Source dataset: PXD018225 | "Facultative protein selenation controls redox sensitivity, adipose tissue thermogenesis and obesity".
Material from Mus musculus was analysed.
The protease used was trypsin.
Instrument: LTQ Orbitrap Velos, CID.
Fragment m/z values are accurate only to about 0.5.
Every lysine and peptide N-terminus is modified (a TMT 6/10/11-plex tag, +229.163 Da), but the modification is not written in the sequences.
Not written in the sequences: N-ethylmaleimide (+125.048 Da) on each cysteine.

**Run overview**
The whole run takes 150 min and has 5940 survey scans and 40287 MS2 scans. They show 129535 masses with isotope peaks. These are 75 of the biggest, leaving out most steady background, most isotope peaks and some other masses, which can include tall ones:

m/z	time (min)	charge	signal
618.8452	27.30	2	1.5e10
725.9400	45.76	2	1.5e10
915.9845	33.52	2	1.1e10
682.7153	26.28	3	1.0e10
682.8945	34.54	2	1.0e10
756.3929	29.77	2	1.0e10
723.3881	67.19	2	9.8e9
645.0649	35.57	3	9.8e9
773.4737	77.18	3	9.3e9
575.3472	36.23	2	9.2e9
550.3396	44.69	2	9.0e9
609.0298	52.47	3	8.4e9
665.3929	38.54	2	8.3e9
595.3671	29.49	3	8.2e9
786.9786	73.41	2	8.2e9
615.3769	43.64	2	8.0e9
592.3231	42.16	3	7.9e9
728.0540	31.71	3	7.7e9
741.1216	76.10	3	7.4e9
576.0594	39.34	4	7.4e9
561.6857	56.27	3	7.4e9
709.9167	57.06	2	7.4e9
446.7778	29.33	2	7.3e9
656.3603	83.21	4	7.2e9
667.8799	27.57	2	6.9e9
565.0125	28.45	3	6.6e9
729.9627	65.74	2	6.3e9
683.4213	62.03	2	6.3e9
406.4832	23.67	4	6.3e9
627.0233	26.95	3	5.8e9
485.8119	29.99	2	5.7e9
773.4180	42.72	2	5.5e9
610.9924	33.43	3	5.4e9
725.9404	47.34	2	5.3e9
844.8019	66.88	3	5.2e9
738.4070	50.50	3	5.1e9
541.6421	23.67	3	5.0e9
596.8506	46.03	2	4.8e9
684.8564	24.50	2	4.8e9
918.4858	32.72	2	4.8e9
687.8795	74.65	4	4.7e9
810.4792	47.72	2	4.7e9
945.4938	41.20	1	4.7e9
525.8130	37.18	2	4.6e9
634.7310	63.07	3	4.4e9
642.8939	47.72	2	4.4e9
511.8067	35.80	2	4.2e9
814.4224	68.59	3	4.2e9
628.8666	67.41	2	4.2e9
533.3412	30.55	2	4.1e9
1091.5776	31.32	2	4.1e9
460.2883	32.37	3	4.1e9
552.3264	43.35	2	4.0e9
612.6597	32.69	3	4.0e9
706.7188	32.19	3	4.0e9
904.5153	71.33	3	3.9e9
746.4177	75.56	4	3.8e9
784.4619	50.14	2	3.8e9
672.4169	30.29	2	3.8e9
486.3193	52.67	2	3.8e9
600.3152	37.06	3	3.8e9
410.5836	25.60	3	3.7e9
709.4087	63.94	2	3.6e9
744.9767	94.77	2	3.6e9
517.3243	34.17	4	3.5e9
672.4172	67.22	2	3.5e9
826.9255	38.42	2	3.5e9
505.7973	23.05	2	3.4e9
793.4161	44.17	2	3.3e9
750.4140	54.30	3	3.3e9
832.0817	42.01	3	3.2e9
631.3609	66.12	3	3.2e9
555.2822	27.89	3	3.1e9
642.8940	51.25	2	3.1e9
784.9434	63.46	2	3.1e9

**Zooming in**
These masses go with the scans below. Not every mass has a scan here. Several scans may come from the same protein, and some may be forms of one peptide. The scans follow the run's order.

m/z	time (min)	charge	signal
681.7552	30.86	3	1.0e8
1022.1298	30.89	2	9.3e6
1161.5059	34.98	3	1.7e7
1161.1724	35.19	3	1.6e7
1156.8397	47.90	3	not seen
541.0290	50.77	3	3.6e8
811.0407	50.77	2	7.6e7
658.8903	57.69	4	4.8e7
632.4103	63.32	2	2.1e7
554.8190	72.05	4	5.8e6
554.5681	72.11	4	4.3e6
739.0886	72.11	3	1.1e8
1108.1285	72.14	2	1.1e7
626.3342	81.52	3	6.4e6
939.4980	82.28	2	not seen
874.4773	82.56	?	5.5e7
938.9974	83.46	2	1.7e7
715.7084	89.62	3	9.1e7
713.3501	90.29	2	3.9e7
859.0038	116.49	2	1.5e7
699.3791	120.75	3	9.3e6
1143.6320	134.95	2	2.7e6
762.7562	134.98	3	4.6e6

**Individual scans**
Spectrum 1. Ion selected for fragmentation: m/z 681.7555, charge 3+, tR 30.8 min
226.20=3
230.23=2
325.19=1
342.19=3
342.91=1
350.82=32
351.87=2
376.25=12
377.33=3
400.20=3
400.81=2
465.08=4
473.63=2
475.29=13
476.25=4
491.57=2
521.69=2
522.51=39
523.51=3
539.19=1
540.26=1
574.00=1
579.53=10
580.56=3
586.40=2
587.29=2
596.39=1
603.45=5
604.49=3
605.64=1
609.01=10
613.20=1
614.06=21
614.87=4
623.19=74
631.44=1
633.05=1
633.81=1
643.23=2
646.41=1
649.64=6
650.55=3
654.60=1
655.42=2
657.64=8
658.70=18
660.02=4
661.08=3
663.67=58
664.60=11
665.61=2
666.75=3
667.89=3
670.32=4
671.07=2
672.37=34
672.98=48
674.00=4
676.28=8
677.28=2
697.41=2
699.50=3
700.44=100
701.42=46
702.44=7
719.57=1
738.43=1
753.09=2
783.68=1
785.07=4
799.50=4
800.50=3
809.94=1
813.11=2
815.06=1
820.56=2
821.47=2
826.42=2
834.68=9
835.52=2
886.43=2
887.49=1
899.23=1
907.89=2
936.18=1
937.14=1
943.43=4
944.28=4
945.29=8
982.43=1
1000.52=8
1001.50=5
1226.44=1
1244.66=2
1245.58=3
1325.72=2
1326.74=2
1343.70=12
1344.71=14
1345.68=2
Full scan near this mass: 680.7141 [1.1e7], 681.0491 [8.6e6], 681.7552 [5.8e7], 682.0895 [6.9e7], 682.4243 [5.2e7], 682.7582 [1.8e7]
Peak assignments: 376.25 y1, 475.29 y2, 603.45 y3, 700.44 y4, 350.82 y4^2, 886.43 y6, 1000.52 y7, 522.51 b5^2, 579.53 b6^2, 1343.70 b8, 672.37 b8^2, 785.07 b10^2, 834.68 b11^2, 586.40 y3-NH3, 614.06 b7-H2O^2 or y9-H2O^2, 623.19 y9^2 or b7^2, 377.33 y1 iso1, 476.25 y2 iso1, 701.42 y4 iso1, 887.49 y6 iso1, 1001.50 y7 iso1
Possible identities:
* KVLEDNSVPQVK 0.98
Source protein: Pyruvate dehydrogenase E1 component subunit beta, mitochondrial (Pdhb, Q9D051)

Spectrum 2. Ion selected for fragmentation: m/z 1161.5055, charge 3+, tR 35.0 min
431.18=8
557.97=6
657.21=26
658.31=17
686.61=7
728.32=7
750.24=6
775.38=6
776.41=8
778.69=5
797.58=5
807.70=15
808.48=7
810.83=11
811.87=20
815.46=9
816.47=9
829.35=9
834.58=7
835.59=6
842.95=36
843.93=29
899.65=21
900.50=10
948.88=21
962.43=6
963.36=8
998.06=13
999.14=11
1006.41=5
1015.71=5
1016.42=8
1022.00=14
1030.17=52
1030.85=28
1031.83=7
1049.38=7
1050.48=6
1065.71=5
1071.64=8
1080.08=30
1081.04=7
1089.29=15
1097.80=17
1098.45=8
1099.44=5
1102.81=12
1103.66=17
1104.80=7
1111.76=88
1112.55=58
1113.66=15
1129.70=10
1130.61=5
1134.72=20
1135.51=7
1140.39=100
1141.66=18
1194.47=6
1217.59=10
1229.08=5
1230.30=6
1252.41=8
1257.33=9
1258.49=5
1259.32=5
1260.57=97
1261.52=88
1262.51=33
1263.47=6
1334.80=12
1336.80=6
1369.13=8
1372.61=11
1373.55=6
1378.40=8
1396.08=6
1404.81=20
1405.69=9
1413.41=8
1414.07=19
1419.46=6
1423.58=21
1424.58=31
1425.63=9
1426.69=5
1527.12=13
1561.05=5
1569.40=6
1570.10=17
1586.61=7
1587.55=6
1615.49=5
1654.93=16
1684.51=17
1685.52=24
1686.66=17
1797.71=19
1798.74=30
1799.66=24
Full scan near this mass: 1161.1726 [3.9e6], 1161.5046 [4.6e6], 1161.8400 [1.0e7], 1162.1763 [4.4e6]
Peak assignments: 431.18 y3, 657.21 y5, 728.32 y6, 815.46 y7, 962.43 y8, 1049.38 y9, 1260.57 y11, 1423.58 y12, 1586.61 y13, 1798.74 y15, 899.65 y15^2, 1570.10 y27^2, 1257.33 b8, 750.24 b10^2, 1684.51 b13, 842.95 b13^2, 948.88 b15^2, 1030.17 b16^2, 1111.76 b17^2, 1217.59 b19^2, 1334.80 b21^2, 1414.07 b23^2, 1527.12 b25^2, 1654.93 b27^2, 1369.13 b22-H2O^2, 1258.49 b8 iso1, 1261.52 y11 iso1, 1587.55 y13 iso1, 1799.66 y15 iso1
Possible identities:
* DGPM(ox)CMHDNQGGAPN(deam)YYPNSFSAPEQQR 0.30
* DGPMCM(ox)HDN(deam)QGGAPNYYPNSFSAPEQQR 0.15
* DGPM(ox)CMHDNQGGAPNYYPNSFSAPEQQR picked at isotope +1 0.15
* DGPM(ox)CMHDN(deam)QGGAPNYYPNSFSAPEQQR 0.10
Source protein: Catalase (Cat, P24270), if the peptide is right

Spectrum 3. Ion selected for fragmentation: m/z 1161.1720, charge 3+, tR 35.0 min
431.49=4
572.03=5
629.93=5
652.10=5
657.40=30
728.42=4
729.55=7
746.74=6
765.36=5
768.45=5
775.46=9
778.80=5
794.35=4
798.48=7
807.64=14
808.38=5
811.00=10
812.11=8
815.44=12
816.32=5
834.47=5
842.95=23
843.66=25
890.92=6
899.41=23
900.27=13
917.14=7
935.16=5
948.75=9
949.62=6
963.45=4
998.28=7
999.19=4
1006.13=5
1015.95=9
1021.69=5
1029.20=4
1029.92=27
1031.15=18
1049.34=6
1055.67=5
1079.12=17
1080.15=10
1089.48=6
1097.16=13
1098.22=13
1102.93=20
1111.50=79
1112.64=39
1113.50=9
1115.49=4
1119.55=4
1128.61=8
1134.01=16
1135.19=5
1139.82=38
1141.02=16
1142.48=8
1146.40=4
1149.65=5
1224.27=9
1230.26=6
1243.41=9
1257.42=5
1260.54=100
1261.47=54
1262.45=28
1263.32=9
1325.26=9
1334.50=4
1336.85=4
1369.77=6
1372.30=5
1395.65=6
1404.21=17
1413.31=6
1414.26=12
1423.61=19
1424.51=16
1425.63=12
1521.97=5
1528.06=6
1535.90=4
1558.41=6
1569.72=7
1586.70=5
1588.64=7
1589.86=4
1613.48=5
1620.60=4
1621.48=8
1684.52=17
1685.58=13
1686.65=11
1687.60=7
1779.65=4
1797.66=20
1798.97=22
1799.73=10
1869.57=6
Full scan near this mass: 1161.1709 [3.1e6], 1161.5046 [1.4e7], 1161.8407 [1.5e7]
Peak assignments: 657.40 y5, 728.42 y6, 815.44 y7, 1049.34 y9, 1260.54 y11, 1423.61 y12, 1586.70 y13, 1797.66 y15, 899.41 y15^2, 935.16 y16^2, 963.45 y17^2, 1142.48 b7, 1257.42 b8, 778.80 b11^2, 1613.48 b12, 807.64 b12^2, 1684.52 b13, 842.95 b13^2, 948.75 b15^2, 1029.92 b16^2, 1111.50 b17^2, 1413.31 b23^2, 1325.26 b21-H2O^2, 1404.21 b23-H2O^2, 1102.93 b17-NH3^2 or b17-H2O^2, 816.32 y7 iso1, 1261.47 y11 iso1, 1424.51 y12 iso1, 1685.58 b13 iso1
Possible identities:
* DGPMCM(ox)HDNQGGAPNYYPNSFSAPEQQR 0.65
* DGPM(ox)CMHDNQGGAPNYYPNSFSAPEQQR 0.35
These differ only in where the modification sits.
Source protein: Catalase (Cat, P24270)

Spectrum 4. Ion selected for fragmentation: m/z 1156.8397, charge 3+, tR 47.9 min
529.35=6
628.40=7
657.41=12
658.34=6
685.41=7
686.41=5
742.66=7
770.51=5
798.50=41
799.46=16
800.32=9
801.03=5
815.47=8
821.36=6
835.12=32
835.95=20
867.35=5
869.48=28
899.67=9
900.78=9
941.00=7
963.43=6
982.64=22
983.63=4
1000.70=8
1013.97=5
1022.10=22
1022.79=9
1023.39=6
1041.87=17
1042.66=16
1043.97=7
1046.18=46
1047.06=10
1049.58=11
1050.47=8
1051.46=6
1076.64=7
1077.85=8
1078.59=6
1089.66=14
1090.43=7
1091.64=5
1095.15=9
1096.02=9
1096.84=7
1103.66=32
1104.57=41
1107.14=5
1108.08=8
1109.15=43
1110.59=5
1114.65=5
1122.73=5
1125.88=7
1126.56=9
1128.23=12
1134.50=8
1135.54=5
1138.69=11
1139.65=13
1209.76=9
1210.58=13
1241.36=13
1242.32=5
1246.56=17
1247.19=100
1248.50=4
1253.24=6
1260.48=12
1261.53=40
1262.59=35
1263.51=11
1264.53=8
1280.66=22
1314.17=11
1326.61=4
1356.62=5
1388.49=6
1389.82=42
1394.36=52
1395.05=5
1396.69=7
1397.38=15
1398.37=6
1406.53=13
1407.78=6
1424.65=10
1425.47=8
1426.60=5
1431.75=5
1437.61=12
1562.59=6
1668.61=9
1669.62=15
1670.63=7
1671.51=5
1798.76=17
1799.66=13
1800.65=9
Peak assignments: 657.41 y5, 815.47 y7, 1049.58 y9, 1261.53 y11, 1424.65 y12, 1798.76 y15, 1022.79 y26^3, 1126.56 b7, 1241.36 b8, 1668.61 b13, 835.12 b13^2, 1022.10 b16^2, 1103.66 b17^2, 1209.76 b19^2, 1253.24 b20^2, 1326.61 b21^2, 1104.57 y20-H2O^2, 658.34 y5 iso1, 1050.47 y9 iso1, 1242.32 b8 iso1, 1262.59 y11 iso1, 1425.47 y12 iso1, 1799.66 y15 iso1
Possible identities:
* DGPMCMHDNQGGAPNYYPN(deam)SFSAPEQQR picked at isotope +2 0.45
Source protein: Catalase (Cat, P24270), if the peptide is right

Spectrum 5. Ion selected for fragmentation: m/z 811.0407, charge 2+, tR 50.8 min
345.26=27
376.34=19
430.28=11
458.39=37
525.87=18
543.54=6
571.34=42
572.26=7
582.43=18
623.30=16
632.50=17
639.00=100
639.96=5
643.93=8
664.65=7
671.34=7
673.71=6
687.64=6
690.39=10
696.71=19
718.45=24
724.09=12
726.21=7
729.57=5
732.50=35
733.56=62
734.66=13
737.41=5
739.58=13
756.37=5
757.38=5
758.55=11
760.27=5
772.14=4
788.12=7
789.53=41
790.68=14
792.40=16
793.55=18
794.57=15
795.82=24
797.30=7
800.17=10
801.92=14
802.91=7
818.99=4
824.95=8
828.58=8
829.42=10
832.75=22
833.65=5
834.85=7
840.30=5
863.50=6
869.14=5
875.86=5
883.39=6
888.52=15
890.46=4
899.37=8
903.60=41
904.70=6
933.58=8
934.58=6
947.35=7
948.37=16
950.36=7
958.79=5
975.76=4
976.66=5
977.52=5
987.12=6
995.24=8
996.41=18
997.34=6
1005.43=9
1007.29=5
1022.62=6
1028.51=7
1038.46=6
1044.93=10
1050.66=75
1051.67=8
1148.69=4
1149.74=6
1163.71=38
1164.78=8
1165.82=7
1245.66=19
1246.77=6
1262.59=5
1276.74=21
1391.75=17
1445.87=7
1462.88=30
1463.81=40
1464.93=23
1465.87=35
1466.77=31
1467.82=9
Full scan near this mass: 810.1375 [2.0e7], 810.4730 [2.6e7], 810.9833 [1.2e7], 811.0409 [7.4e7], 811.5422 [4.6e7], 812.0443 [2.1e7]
Peak assignments: 376.34 y1, 733.56 y2, 832.75 y3, 903.60 y4, 1050.66 y5, 525.87 y5^2, 1163.71 y6, 582.43 y6^2, 1276.74 y7, 639.00 y7^2, 345.26 b1, 458.39 b2, 571.34 b3, 718.45 b4, 789.53 b5, 888.52 b6, 1245.66 b7, 430.28 a2, 801.92 prec-H2O^2, 572.26 b3 iso1, 734.66 y2 iso1, 790.68 b5 iso1, 833.65 y3 iso1, 904.70 y4 iso1, 1051.67 y5 iso1, 1164.78 y6 iso1, 1246.77 b7 iso1
Possible identities:
* DIIFAVKK 0.99
Source protein: Pyruvate dehydrogenase E1 component subunit beta, mitochondrial (Pdhb, Q9D051)

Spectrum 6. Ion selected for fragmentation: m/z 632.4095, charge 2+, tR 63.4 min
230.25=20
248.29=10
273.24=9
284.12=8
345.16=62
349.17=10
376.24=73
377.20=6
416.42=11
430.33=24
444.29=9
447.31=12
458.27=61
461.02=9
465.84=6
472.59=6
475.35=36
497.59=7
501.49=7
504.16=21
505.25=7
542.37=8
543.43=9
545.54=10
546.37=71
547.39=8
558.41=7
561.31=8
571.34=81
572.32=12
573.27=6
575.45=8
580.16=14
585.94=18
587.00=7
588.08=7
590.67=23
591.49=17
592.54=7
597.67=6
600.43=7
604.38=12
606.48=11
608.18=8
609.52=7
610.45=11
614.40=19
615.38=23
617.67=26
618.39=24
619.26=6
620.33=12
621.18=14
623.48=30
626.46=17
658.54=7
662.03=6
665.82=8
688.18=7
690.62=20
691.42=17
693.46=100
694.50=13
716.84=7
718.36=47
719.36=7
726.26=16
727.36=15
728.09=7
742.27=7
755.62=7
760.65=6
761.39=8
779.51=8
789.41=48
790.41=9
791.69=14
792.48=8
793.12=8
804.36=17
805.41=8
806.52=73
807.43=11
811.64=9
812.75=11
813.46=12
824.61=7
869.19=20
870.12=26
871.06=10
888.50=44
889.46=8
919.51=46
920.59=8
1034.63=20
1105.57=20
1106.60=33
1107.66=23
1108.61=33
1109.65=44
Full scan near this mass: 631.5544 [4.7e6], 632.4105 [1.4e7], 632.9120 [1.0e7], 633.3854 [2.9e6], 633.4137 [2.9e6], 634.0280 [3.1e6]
Against scan 5, the neutral mass is about 357.26 Da lighter. Shared peaks include that scan's b1, b2, b3, b4, b5, b6 and y1. Moved by the same mass: scan 5's y3 to 475.35 (y2 here), y4 to 546.37 (y3 here), y5 to 693.46 (y4 here), y6 to 806.52 (y5 here), y7 to 919.51 (y6 here).
Peak assignments: 376.24 y1, 475.35 y2, 546.37 y3, 693.46 y4, 806.52 y5, 919.51 y6, 345.16 b1, 458.27 b2, 571.34 b3, 718.36 b4, 789.41 b5, 888.50 b6, 430.33 a2, 543.43 a3, 623.48 prec-H2O^2, 377.20 y1 iso1, 547.39 y3 iso1, 572.32 b3 iso1, 694.50 y4 iso1, 719.36 b4 iso1, 790.41 b5 iso1, 807.43 y5 iso1, 889.46 b6 iso1, 920.59 y6 iso1
Possible identities:
* DIIFAVK 0.99
Source protein: Pyruvate dehydrogenase E1 component subunit beta, mitochondrial (Pdhb, Q9D051)

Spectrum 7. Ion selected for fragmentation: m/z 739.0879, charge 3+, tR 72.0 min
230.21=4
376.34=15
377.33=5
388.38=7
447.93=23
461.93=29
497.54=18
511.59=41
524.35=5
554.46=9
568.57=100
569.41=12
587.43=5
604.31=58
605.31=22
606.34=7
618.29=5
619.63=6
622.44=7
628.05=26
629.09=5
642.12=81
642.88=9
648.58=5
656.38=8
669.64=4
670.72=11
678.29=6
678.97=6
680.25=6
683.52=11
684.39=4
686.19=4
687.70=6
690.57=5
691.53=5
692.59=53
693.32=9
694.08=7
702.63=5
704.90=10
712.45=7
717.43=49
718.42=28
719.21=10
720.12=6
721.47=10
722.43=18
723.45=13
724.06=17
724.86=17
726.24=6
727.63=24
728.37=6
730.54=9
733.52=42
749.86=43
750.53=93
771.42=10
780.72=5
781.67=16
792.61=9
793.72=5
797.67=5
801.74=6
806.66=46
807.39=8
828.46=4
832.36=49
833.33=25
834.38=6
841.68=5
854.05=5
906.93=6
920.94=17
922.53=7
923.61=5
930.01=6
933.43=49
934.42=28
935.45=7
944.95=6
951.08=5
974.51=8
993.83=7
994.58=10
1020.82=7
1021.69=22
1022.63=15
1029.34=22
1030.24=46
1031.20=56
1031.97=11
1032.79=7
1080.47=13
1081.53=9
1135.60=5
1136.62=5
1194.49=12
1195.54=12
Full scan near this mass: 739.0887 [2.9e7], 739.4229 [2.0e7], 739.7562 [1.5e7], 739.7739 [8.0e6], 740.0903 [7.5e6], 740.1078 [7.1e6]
Peak assignments: 376.34 y1, 604.31 y2, 717.43 y3, 832.36 y4, 933.43 y5, 1080.47 y6, 1194.49 y7, 587.43 b1, 922.53 b4, 461.93 b4^2, 1021.69 b5, 511.59 b5^2, 1135.60 b6, 568.57 b6^2, 642.12 b7^2, 692.59 b8^2, 749.86 b9^2, 806.66 b10^2, 920.94 b11^2, 683.52 b8-H2O^2, 377.33 y1 iso1, 605.31 y2 iso1, 718.42 y3 iso1, 833.33 y4 iso1, 923.61 b4 iso1, 934.42 y5 iso1, 1022.63 b5 iso1, 1081.53 y6 iso1
Possible identities:
* KTSFVNFTDICK 0.99
Source protein: Eukaryotic translation initiation factor 2 subunit 2 (Eif2s2, Q99L45)

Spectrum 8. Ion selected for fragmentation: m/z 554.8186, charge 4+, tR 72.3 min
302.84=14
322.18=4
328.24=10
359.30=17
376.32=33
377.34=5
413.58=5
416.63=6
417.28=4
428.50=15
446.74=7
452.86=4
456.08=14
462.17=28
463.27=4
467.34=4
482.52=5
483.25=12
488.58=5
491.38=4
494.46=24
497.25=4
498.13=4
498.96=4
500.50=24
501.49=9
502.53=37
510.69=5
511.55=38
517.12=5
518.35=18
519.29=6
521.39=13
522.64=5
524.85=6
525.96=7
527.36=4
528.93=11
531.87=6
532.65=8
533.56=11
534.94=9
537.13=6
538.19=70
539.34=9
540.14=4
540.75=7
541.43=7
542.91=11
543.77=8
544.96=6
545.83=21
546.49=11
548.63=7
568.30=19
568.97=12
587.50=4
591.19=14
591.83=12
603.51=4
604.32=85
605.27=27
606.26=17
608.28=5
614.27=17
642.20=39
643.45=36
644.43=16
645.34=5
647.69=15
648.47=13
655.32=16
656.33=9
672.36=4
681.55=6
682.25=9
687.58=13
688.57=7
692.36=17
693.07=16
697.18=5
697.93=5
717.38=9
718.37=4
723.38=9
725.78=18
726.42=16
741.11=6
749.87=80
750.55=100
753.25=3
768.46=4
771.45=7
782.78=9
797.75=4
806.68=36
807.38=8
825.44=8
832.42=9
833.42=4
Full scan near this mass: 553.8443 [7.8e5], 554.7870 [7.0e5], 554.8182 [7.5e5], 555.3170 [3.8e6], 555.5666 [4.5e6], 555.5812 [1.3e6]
Peak assignments: 376.32 y1, 604.32 y2, 717.38 y3, 832.42 y4, 647.69 y8^2, 587.50 b1, 511.55 b5^2, 568.30 b6^2, 642.20 b7^2, 692.36 b8^2, 749.87 b9^2, 806.68 b10^2, 359.30 y3^2 or y1-NH3, 377.34 y1 iso1, 605.27 y2 iso1, 718.37 y3 iso1, 833.42 y4 iso1
Possible identities:
* KTSFVNFTDICK picked at isotope +1 0.99
Source protein: Eukaryotic translation initiation factor 2 subunit 2 (Eif2s2, Q99L45)

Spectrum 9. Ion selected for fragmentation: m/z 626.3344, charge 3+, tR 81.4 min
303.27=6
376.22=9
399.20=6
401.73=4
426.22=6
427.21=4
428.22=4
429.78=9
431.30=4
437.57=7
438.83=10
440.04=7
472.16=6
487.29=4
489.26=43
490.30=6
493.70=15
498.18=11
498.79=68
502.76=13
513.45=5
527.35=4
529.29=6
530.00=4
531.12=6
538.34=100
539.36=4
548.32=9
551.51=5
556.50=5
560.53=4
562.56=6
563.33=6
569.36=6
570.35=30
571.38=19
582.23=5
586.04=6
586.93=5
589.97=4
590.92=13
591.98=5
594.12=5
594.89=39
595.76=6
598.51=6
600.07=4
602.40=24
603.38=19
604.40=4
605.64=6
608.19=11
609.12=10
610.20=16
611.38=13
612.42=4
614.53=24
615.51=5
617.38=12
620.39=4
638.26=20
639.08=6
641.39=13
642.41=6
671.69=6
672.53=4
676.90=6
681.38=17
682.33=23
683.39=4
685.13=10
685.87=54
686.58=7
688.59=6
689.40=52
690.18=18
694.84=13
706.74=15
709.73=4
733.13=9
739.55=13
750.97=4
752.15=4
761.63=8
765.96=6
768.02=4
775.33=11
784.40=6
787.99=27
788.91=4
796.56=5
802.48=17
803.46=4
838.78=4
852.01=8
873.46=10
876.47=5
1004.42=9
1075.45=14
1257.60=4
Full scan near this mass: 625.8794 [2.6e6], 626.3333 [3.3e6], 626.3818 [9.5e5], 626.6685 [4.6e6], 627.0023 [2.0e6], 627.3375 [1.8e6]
Peak assignments: 303.27 y2, 489.26 y3, 602.40 y4, 689.40 y5, 802.48 y6, 873.46 y7, 768.02 y13^2, 775.33 b5, 876.47 b6, 1004.42 b7, 502.76 b7^2, 1075.45 b8, 538.34 b8^2, 594.89 b9^2, 787.99 b12^2, 852.01 b13^2, 685.87 b11-H2O^2, 638.26 b10^2 or y11^2, 490.30 y3 iso1, 803.46 y6 iso1
Possible identities:
* LEMGDTQALSLWQR 0.99
Source protein: Probable arginine--tRNA ligase, mitochondrial (Rars2, Q3U186)

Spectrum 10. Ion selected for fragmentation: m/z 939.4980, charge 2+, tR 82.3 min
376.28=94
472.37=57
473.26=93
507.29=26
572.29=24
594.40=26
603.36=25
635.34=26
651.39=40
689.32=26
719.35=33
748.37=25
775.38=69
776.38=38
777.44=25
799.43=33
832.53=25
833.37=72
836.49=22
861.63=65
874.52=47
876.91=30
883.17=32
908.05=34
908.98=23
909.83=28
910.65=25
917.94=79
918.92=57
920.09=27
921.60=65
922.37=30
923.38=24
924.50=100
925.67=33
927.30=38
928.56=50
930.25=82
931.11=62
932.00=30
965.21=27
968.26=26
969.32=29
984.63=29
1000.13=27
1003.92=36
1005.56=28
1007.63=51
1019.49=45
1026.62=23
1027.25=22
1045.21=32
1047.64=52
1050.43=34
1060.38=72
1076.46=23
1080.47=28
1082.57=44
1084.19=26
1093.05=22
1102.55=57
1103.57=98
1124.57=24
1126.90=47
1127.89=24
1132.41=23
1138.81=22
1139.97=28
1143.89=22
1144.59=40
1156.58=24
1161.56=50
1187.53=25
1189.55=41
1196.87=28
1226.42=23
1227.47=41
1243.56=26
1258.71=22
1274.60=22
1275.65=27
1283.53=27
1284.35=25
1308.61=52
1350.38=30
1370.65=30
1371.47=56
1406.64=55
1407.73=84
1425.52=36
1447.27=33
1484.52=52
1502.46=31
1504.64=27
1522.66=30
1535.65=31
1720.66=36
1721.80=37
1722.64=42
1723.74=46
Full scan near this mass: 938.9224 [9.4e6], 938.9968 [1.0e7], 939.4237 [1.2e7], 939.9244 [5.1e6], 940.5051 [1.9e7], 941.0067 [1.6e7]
Peak assignments: no assignments
Possible identities: no reliable match

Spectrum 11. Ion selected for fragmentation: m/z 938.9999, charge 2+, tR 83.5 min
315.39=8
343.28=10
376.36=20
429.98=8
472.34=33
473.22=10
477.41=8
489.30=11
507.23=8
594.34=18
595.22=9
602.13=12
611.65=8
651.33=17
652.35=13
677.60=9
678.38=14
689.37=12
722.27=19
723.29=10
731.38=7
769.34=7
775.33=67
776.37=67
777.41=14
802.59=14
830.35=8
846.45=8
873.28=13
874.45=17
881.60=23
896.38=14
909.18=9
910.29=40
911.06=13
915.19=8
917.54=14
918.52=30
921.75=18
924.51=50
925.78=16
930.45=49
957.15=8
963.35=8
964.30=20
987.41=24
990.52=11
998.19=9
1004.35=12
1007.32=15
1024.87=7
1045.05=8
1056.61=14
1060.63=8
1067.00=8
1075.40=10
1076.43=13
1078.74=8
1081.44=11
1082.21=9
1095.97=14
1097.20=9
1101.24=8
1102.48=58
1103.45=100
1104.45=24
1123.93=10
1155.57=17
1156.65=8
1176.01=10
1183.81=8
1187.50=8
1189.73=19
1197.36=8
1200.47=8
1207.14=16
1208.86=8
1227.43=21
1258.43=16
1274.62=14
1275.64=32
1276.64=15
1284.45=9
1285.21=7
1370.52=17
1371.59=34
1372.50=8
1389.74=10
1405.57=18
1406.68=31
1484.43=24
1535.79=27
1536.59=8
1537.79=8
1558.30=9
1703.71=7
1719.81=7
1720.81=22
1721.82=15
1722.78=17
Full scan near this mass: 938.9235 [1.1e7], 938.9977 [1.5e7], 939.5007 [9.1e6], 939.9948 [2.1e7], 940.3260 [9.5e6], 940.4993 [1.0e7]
The same neutral mass as scan 9, at another charge, but 2 min later. The peaks in common include that scan's b5, b7, b8, y3, y4, y5, y6 and y7.
Peak assignments: 489.30 y3, 602.13 y4, 689.37 y5, 802.59 y6, 873.28 y7, 1102.48 y9, 1274.62 y11, 1405.57 y12, 343.28 b1, 472.34 b2, 775.33 b5, 1004.35 b7, 1075.40 b8, 1275.64 b10, 987.41 b7-NH3, 1371.59 b11-NH3, 315.39 a1, 473.22 b2 iso1, 1276.64 b10 iso1, 1372.50 b11-NH3 iso1
Possible identities:
* LEMGDTQALSLWQR 0.99
Source protein: Probable arginine--tRNA ligase, mitochondrial (Rars2, Q3U186)

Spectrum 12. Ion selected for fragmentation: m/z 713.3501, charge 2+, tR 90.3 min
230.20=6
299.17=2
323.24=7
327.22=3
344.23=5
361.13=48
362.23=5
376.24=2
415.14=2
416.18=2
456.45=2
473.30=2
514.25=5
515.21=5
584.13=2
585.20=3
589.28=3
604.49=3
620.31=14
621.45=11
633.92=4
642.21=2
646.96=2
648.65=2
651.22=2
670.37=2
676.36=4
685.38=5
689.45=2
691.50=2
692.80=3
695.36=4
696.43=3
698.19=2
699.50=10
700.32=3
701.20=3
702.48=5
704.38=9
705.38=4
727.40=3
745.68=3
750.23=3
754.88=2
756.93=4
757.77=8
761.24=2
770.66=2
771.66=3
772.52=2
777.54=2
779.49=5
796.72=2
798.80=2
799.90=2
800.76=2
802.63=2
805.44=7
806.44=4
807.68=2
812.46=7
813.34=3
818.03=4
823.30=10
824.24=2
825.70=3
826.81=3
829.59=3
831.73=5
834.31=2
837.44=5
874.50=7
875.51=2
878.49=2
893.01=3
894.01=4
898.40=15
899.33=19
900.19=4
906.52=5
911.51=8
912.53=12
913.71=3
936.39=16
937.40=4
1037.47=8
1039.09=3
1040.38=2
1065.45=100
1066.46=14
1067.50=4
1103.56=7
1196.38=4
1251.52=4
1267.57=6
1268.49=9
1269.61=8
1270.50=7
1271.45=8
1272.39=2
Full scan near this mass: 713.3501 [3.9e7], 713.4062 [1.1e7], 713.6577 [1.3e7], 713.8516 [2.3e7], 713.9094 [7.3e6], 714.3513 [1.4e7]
Peak assignments: 837.44 y6, 1065.45 y7, 589.28 b2, 676.36 b3, 823.30 b4, 936.39 b5, 1251.52 b7, 585.20 y4-H2O, 1037.47 a6, 361.13 y2 or b1, 704.38 prec-H2O^2, 824.24 b4 iso1, 937.40 b5 iso1, 1066.46 y7 iso1
Possible identities:
* MCSFLEWR 0.99
Source protein: AP-1 complex subunit sigma-1A (Ap1s1, P61967) (or a close relative)

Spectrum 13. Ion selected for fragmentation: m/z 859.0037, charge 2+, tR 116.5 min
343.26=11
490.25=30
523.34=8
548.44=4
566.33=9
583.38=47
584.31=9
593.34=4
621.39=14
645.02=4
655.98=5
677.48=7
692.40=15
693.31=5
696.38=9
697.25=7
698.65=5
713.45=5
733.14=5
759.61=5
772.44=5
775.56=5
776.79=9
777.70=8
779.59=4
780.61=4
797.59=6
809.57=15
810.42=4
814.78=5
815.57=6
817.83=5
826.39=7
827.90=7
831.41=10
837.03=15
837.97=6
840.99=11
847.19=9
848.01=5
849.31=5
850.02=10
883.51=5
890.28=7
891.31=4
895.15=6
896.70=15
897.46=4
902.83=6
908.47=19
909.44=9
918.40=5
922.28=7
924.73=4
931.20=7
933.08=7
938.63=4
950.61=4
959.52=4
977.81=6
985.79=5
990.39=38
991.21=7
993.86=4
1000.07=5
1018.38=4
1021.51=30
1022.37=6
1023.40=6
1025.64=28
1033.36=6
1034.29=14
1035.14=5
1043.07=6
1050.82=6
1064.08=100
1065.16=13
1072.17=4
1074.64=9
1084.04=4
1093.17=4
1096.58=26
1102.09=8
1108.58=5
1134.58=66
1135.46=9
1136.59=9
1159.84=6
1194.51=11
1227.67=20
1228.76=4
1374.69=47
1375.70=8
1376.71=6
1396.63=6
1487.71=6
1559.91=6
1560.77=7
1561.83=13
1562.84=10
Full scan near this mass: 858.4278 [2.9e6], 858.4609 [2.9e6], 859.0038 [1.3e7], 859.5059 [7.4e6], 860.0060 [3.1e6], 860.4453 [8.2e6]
Peak assignments: 583.38 y5, 696.38 y6, 809.57 y7, 938.63 y8, 1025.64 y9, 1096.58 y10, 1227.67 y11, 1374.69 y12, 343.26 b1, 490.25 b2, 621.39 b3, 692.40 b4, 908.47 b6, 1021.51 b7, 1134.58 b8, 566.33 y5-NH3, 593.34 a3, 850.02 prec-H2O^2, 584.31 y5 iso1, 693.31 b4 iso1, 810.42 y7 iso1, 909.44 b6 iso1, 1022.37 b7 iso1, 1135.46 b8 iso1, 1228.76 y11 iso1, 1375.70 y12 iso1
Possible identities:
* IFMASEILPPTLR 0.99
Source protein: Ras GTPase-activating protein 1 (Rasa1, E9PYG6)

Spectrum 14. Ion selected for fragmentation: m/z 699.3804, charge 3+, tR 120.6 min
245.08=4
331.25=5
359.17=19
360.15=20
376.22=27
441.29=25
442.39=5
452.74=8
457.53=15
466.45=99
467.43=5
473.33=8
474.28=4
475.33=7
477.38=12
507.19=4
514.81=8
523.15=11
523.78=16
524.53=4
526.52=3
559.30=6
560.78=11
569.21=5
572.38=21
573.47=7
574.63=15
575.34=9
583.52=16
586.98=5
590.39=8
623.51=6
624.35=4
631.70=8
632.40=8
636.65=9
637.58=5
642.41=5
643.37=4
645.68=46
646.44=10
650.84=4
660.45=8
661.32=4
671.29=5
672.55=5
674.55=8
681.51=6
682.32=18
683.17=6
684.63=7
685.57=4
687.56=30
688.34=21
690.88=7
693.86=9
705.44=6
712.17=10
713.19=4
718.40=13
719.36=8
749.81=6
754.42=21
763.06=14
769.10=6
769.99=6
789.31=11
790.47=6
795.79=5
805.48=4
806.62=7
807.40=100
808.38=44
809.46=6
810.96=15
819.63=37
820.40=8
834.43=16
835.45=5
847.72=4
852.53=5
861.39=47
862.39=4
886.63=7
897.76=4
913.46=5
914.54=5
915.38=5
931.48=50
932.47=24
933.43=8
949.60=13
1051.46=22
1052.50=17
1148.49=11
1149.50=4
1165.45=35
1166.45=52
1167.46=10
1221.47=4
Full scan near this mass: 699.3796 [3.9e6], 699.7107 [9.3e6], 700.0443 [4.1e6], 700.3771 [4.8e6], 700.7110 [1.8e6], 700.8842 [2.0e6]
Peak assignments: no assignments
Possible identities: no reliable match

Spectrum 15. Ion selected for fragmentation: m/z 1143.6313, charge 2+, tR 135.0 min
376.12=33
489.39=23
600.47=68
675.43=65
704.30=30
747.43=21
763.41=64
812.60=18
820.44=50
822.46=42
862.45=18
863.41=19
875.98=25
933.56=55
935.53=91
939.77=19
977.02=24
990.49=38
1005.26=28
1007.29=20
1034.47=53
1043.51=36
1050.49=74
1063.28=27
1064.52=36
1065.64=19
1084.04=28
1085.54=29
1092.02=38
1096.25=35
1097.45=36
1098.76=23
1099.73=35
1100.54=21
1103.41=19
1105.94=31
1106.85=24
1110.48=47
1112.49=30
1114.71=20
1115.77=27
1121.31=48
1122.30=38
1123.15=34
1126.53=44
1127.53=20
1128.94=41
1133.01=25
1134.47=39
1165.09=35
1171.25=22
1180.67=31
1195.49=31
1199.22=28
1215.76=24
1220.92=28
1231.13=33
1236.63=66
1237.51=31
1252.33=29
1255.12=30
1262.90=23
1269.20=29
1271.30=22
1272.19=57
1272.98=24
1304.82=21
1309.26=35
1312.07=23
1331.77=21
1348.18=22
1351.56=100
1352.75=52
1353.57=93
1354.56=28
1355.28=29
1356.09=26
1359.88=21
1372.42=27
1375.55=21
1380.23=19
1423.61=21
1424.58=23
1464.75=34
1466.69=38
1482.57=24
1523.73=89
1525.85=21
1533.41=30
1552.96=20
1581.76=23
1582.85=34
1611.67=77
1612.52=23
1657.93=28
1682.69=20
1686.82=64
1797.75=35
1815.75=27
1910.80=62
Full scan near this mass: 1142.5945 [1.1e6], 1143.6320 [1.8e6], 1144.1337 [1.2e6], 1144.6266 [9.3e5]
Peak assignments: 376.12 y1, 489.39 y2, 675.43 y3, 822.46 y4, 935.53 y5, 1050.49 y6, 1353.57 y9, 1466.69 y10, 1523.73 y11, 1686.82 y12, 1815.75 y13, 600.47 b4, 763.41 b5, 820.44 b6, 933.56 b7, 1034.47 b8, 1236.63 b10, 1351.56 b11, 1464.75 b12, 1611.67 b13, 1797.75 b14, 1910.80 b15, 1103.41 b9-H2O, 1134.47 prec-H2O^2, 1237.51 b10 iso1, 1352.75 b11 iso1, 1354.56 y9 iso1, 1612.52 b13 iso1
Possible identities:
* GALEYGITSDDIFWLK 0.99
Source protein: Thioredoxin reductase 2, mitochondrial (Txnrd2, Q9JLT4)

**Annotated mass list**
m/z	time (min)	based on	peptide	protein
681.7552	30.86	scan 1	KVLEDNSVPQVK	Pdhb
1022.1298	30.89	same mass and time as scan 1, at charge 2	KVLEDNSVPQVK	Pdhb
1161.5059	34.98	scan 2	DGPM(ox)CMHDNQGGAPN(deam)YYPNSFSAPEQQR (only a guess)	Cat, if the peptide is right
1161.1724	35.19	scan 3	DGPMCM(ox)HDNQGGAPNYYPNSFSAPEQQR (site uncertain)	Cat
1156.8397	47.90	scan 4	DGPMCMHDNQGGAPNYYPN(deam)SFSAPEQQR picked at isotope +2 (only a guess)	Cat, if the peptide is right
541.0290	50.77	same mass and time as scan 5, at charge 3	DIIFAVKK	Pdhb
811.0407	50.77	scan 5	DIIFAVKK	Pdhb
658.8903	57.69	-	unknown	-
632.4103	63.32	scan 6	DIIFAVK	Pdhb
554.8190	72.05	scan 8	KTSFVNFTDICK picked at isotope +1	Eif2s2
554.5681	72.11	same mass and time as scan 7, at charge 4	KTSFVNFTDICK	Eif2s2
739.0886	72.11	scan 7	KTSFVNFTDICK	Eif2s2
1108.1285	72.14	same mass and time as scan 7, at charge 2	KTSFVNFTDICK	Eif2s2
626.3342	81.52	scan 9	LEMGDTQALSLWQR	Rars2
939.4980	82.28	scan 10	unknown	-
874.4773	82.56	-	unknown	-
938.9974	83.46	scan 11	LEMGDTQALSLWQR	Rars2
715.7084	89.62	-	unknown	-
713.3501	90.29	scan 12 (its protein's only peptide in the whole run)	MCSFLEWR	Ap1s1 (or a close relative) (rests on one peptide)
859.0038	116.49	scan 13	IFMASEILPPTLR	Rasa1
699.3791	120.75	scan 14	unknown	-
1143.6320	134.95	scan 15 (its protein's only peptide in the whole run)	GALEYGITSDDIFWLK	Txnrd2 (rests on one peptide)
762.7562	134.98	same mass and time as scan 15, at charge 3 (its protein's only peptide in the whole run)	GALEYGITSDDIFWLK	Txnrd2 (rests on one peptide)

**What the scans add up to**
- Scans 1, 5 and 6: 3 peptides of Pyruvate dehydrogenase E1 component subunit beta, mitochondrial (Pdhb, Q9D051). These scans cover residues 336-355 of its 359 residues.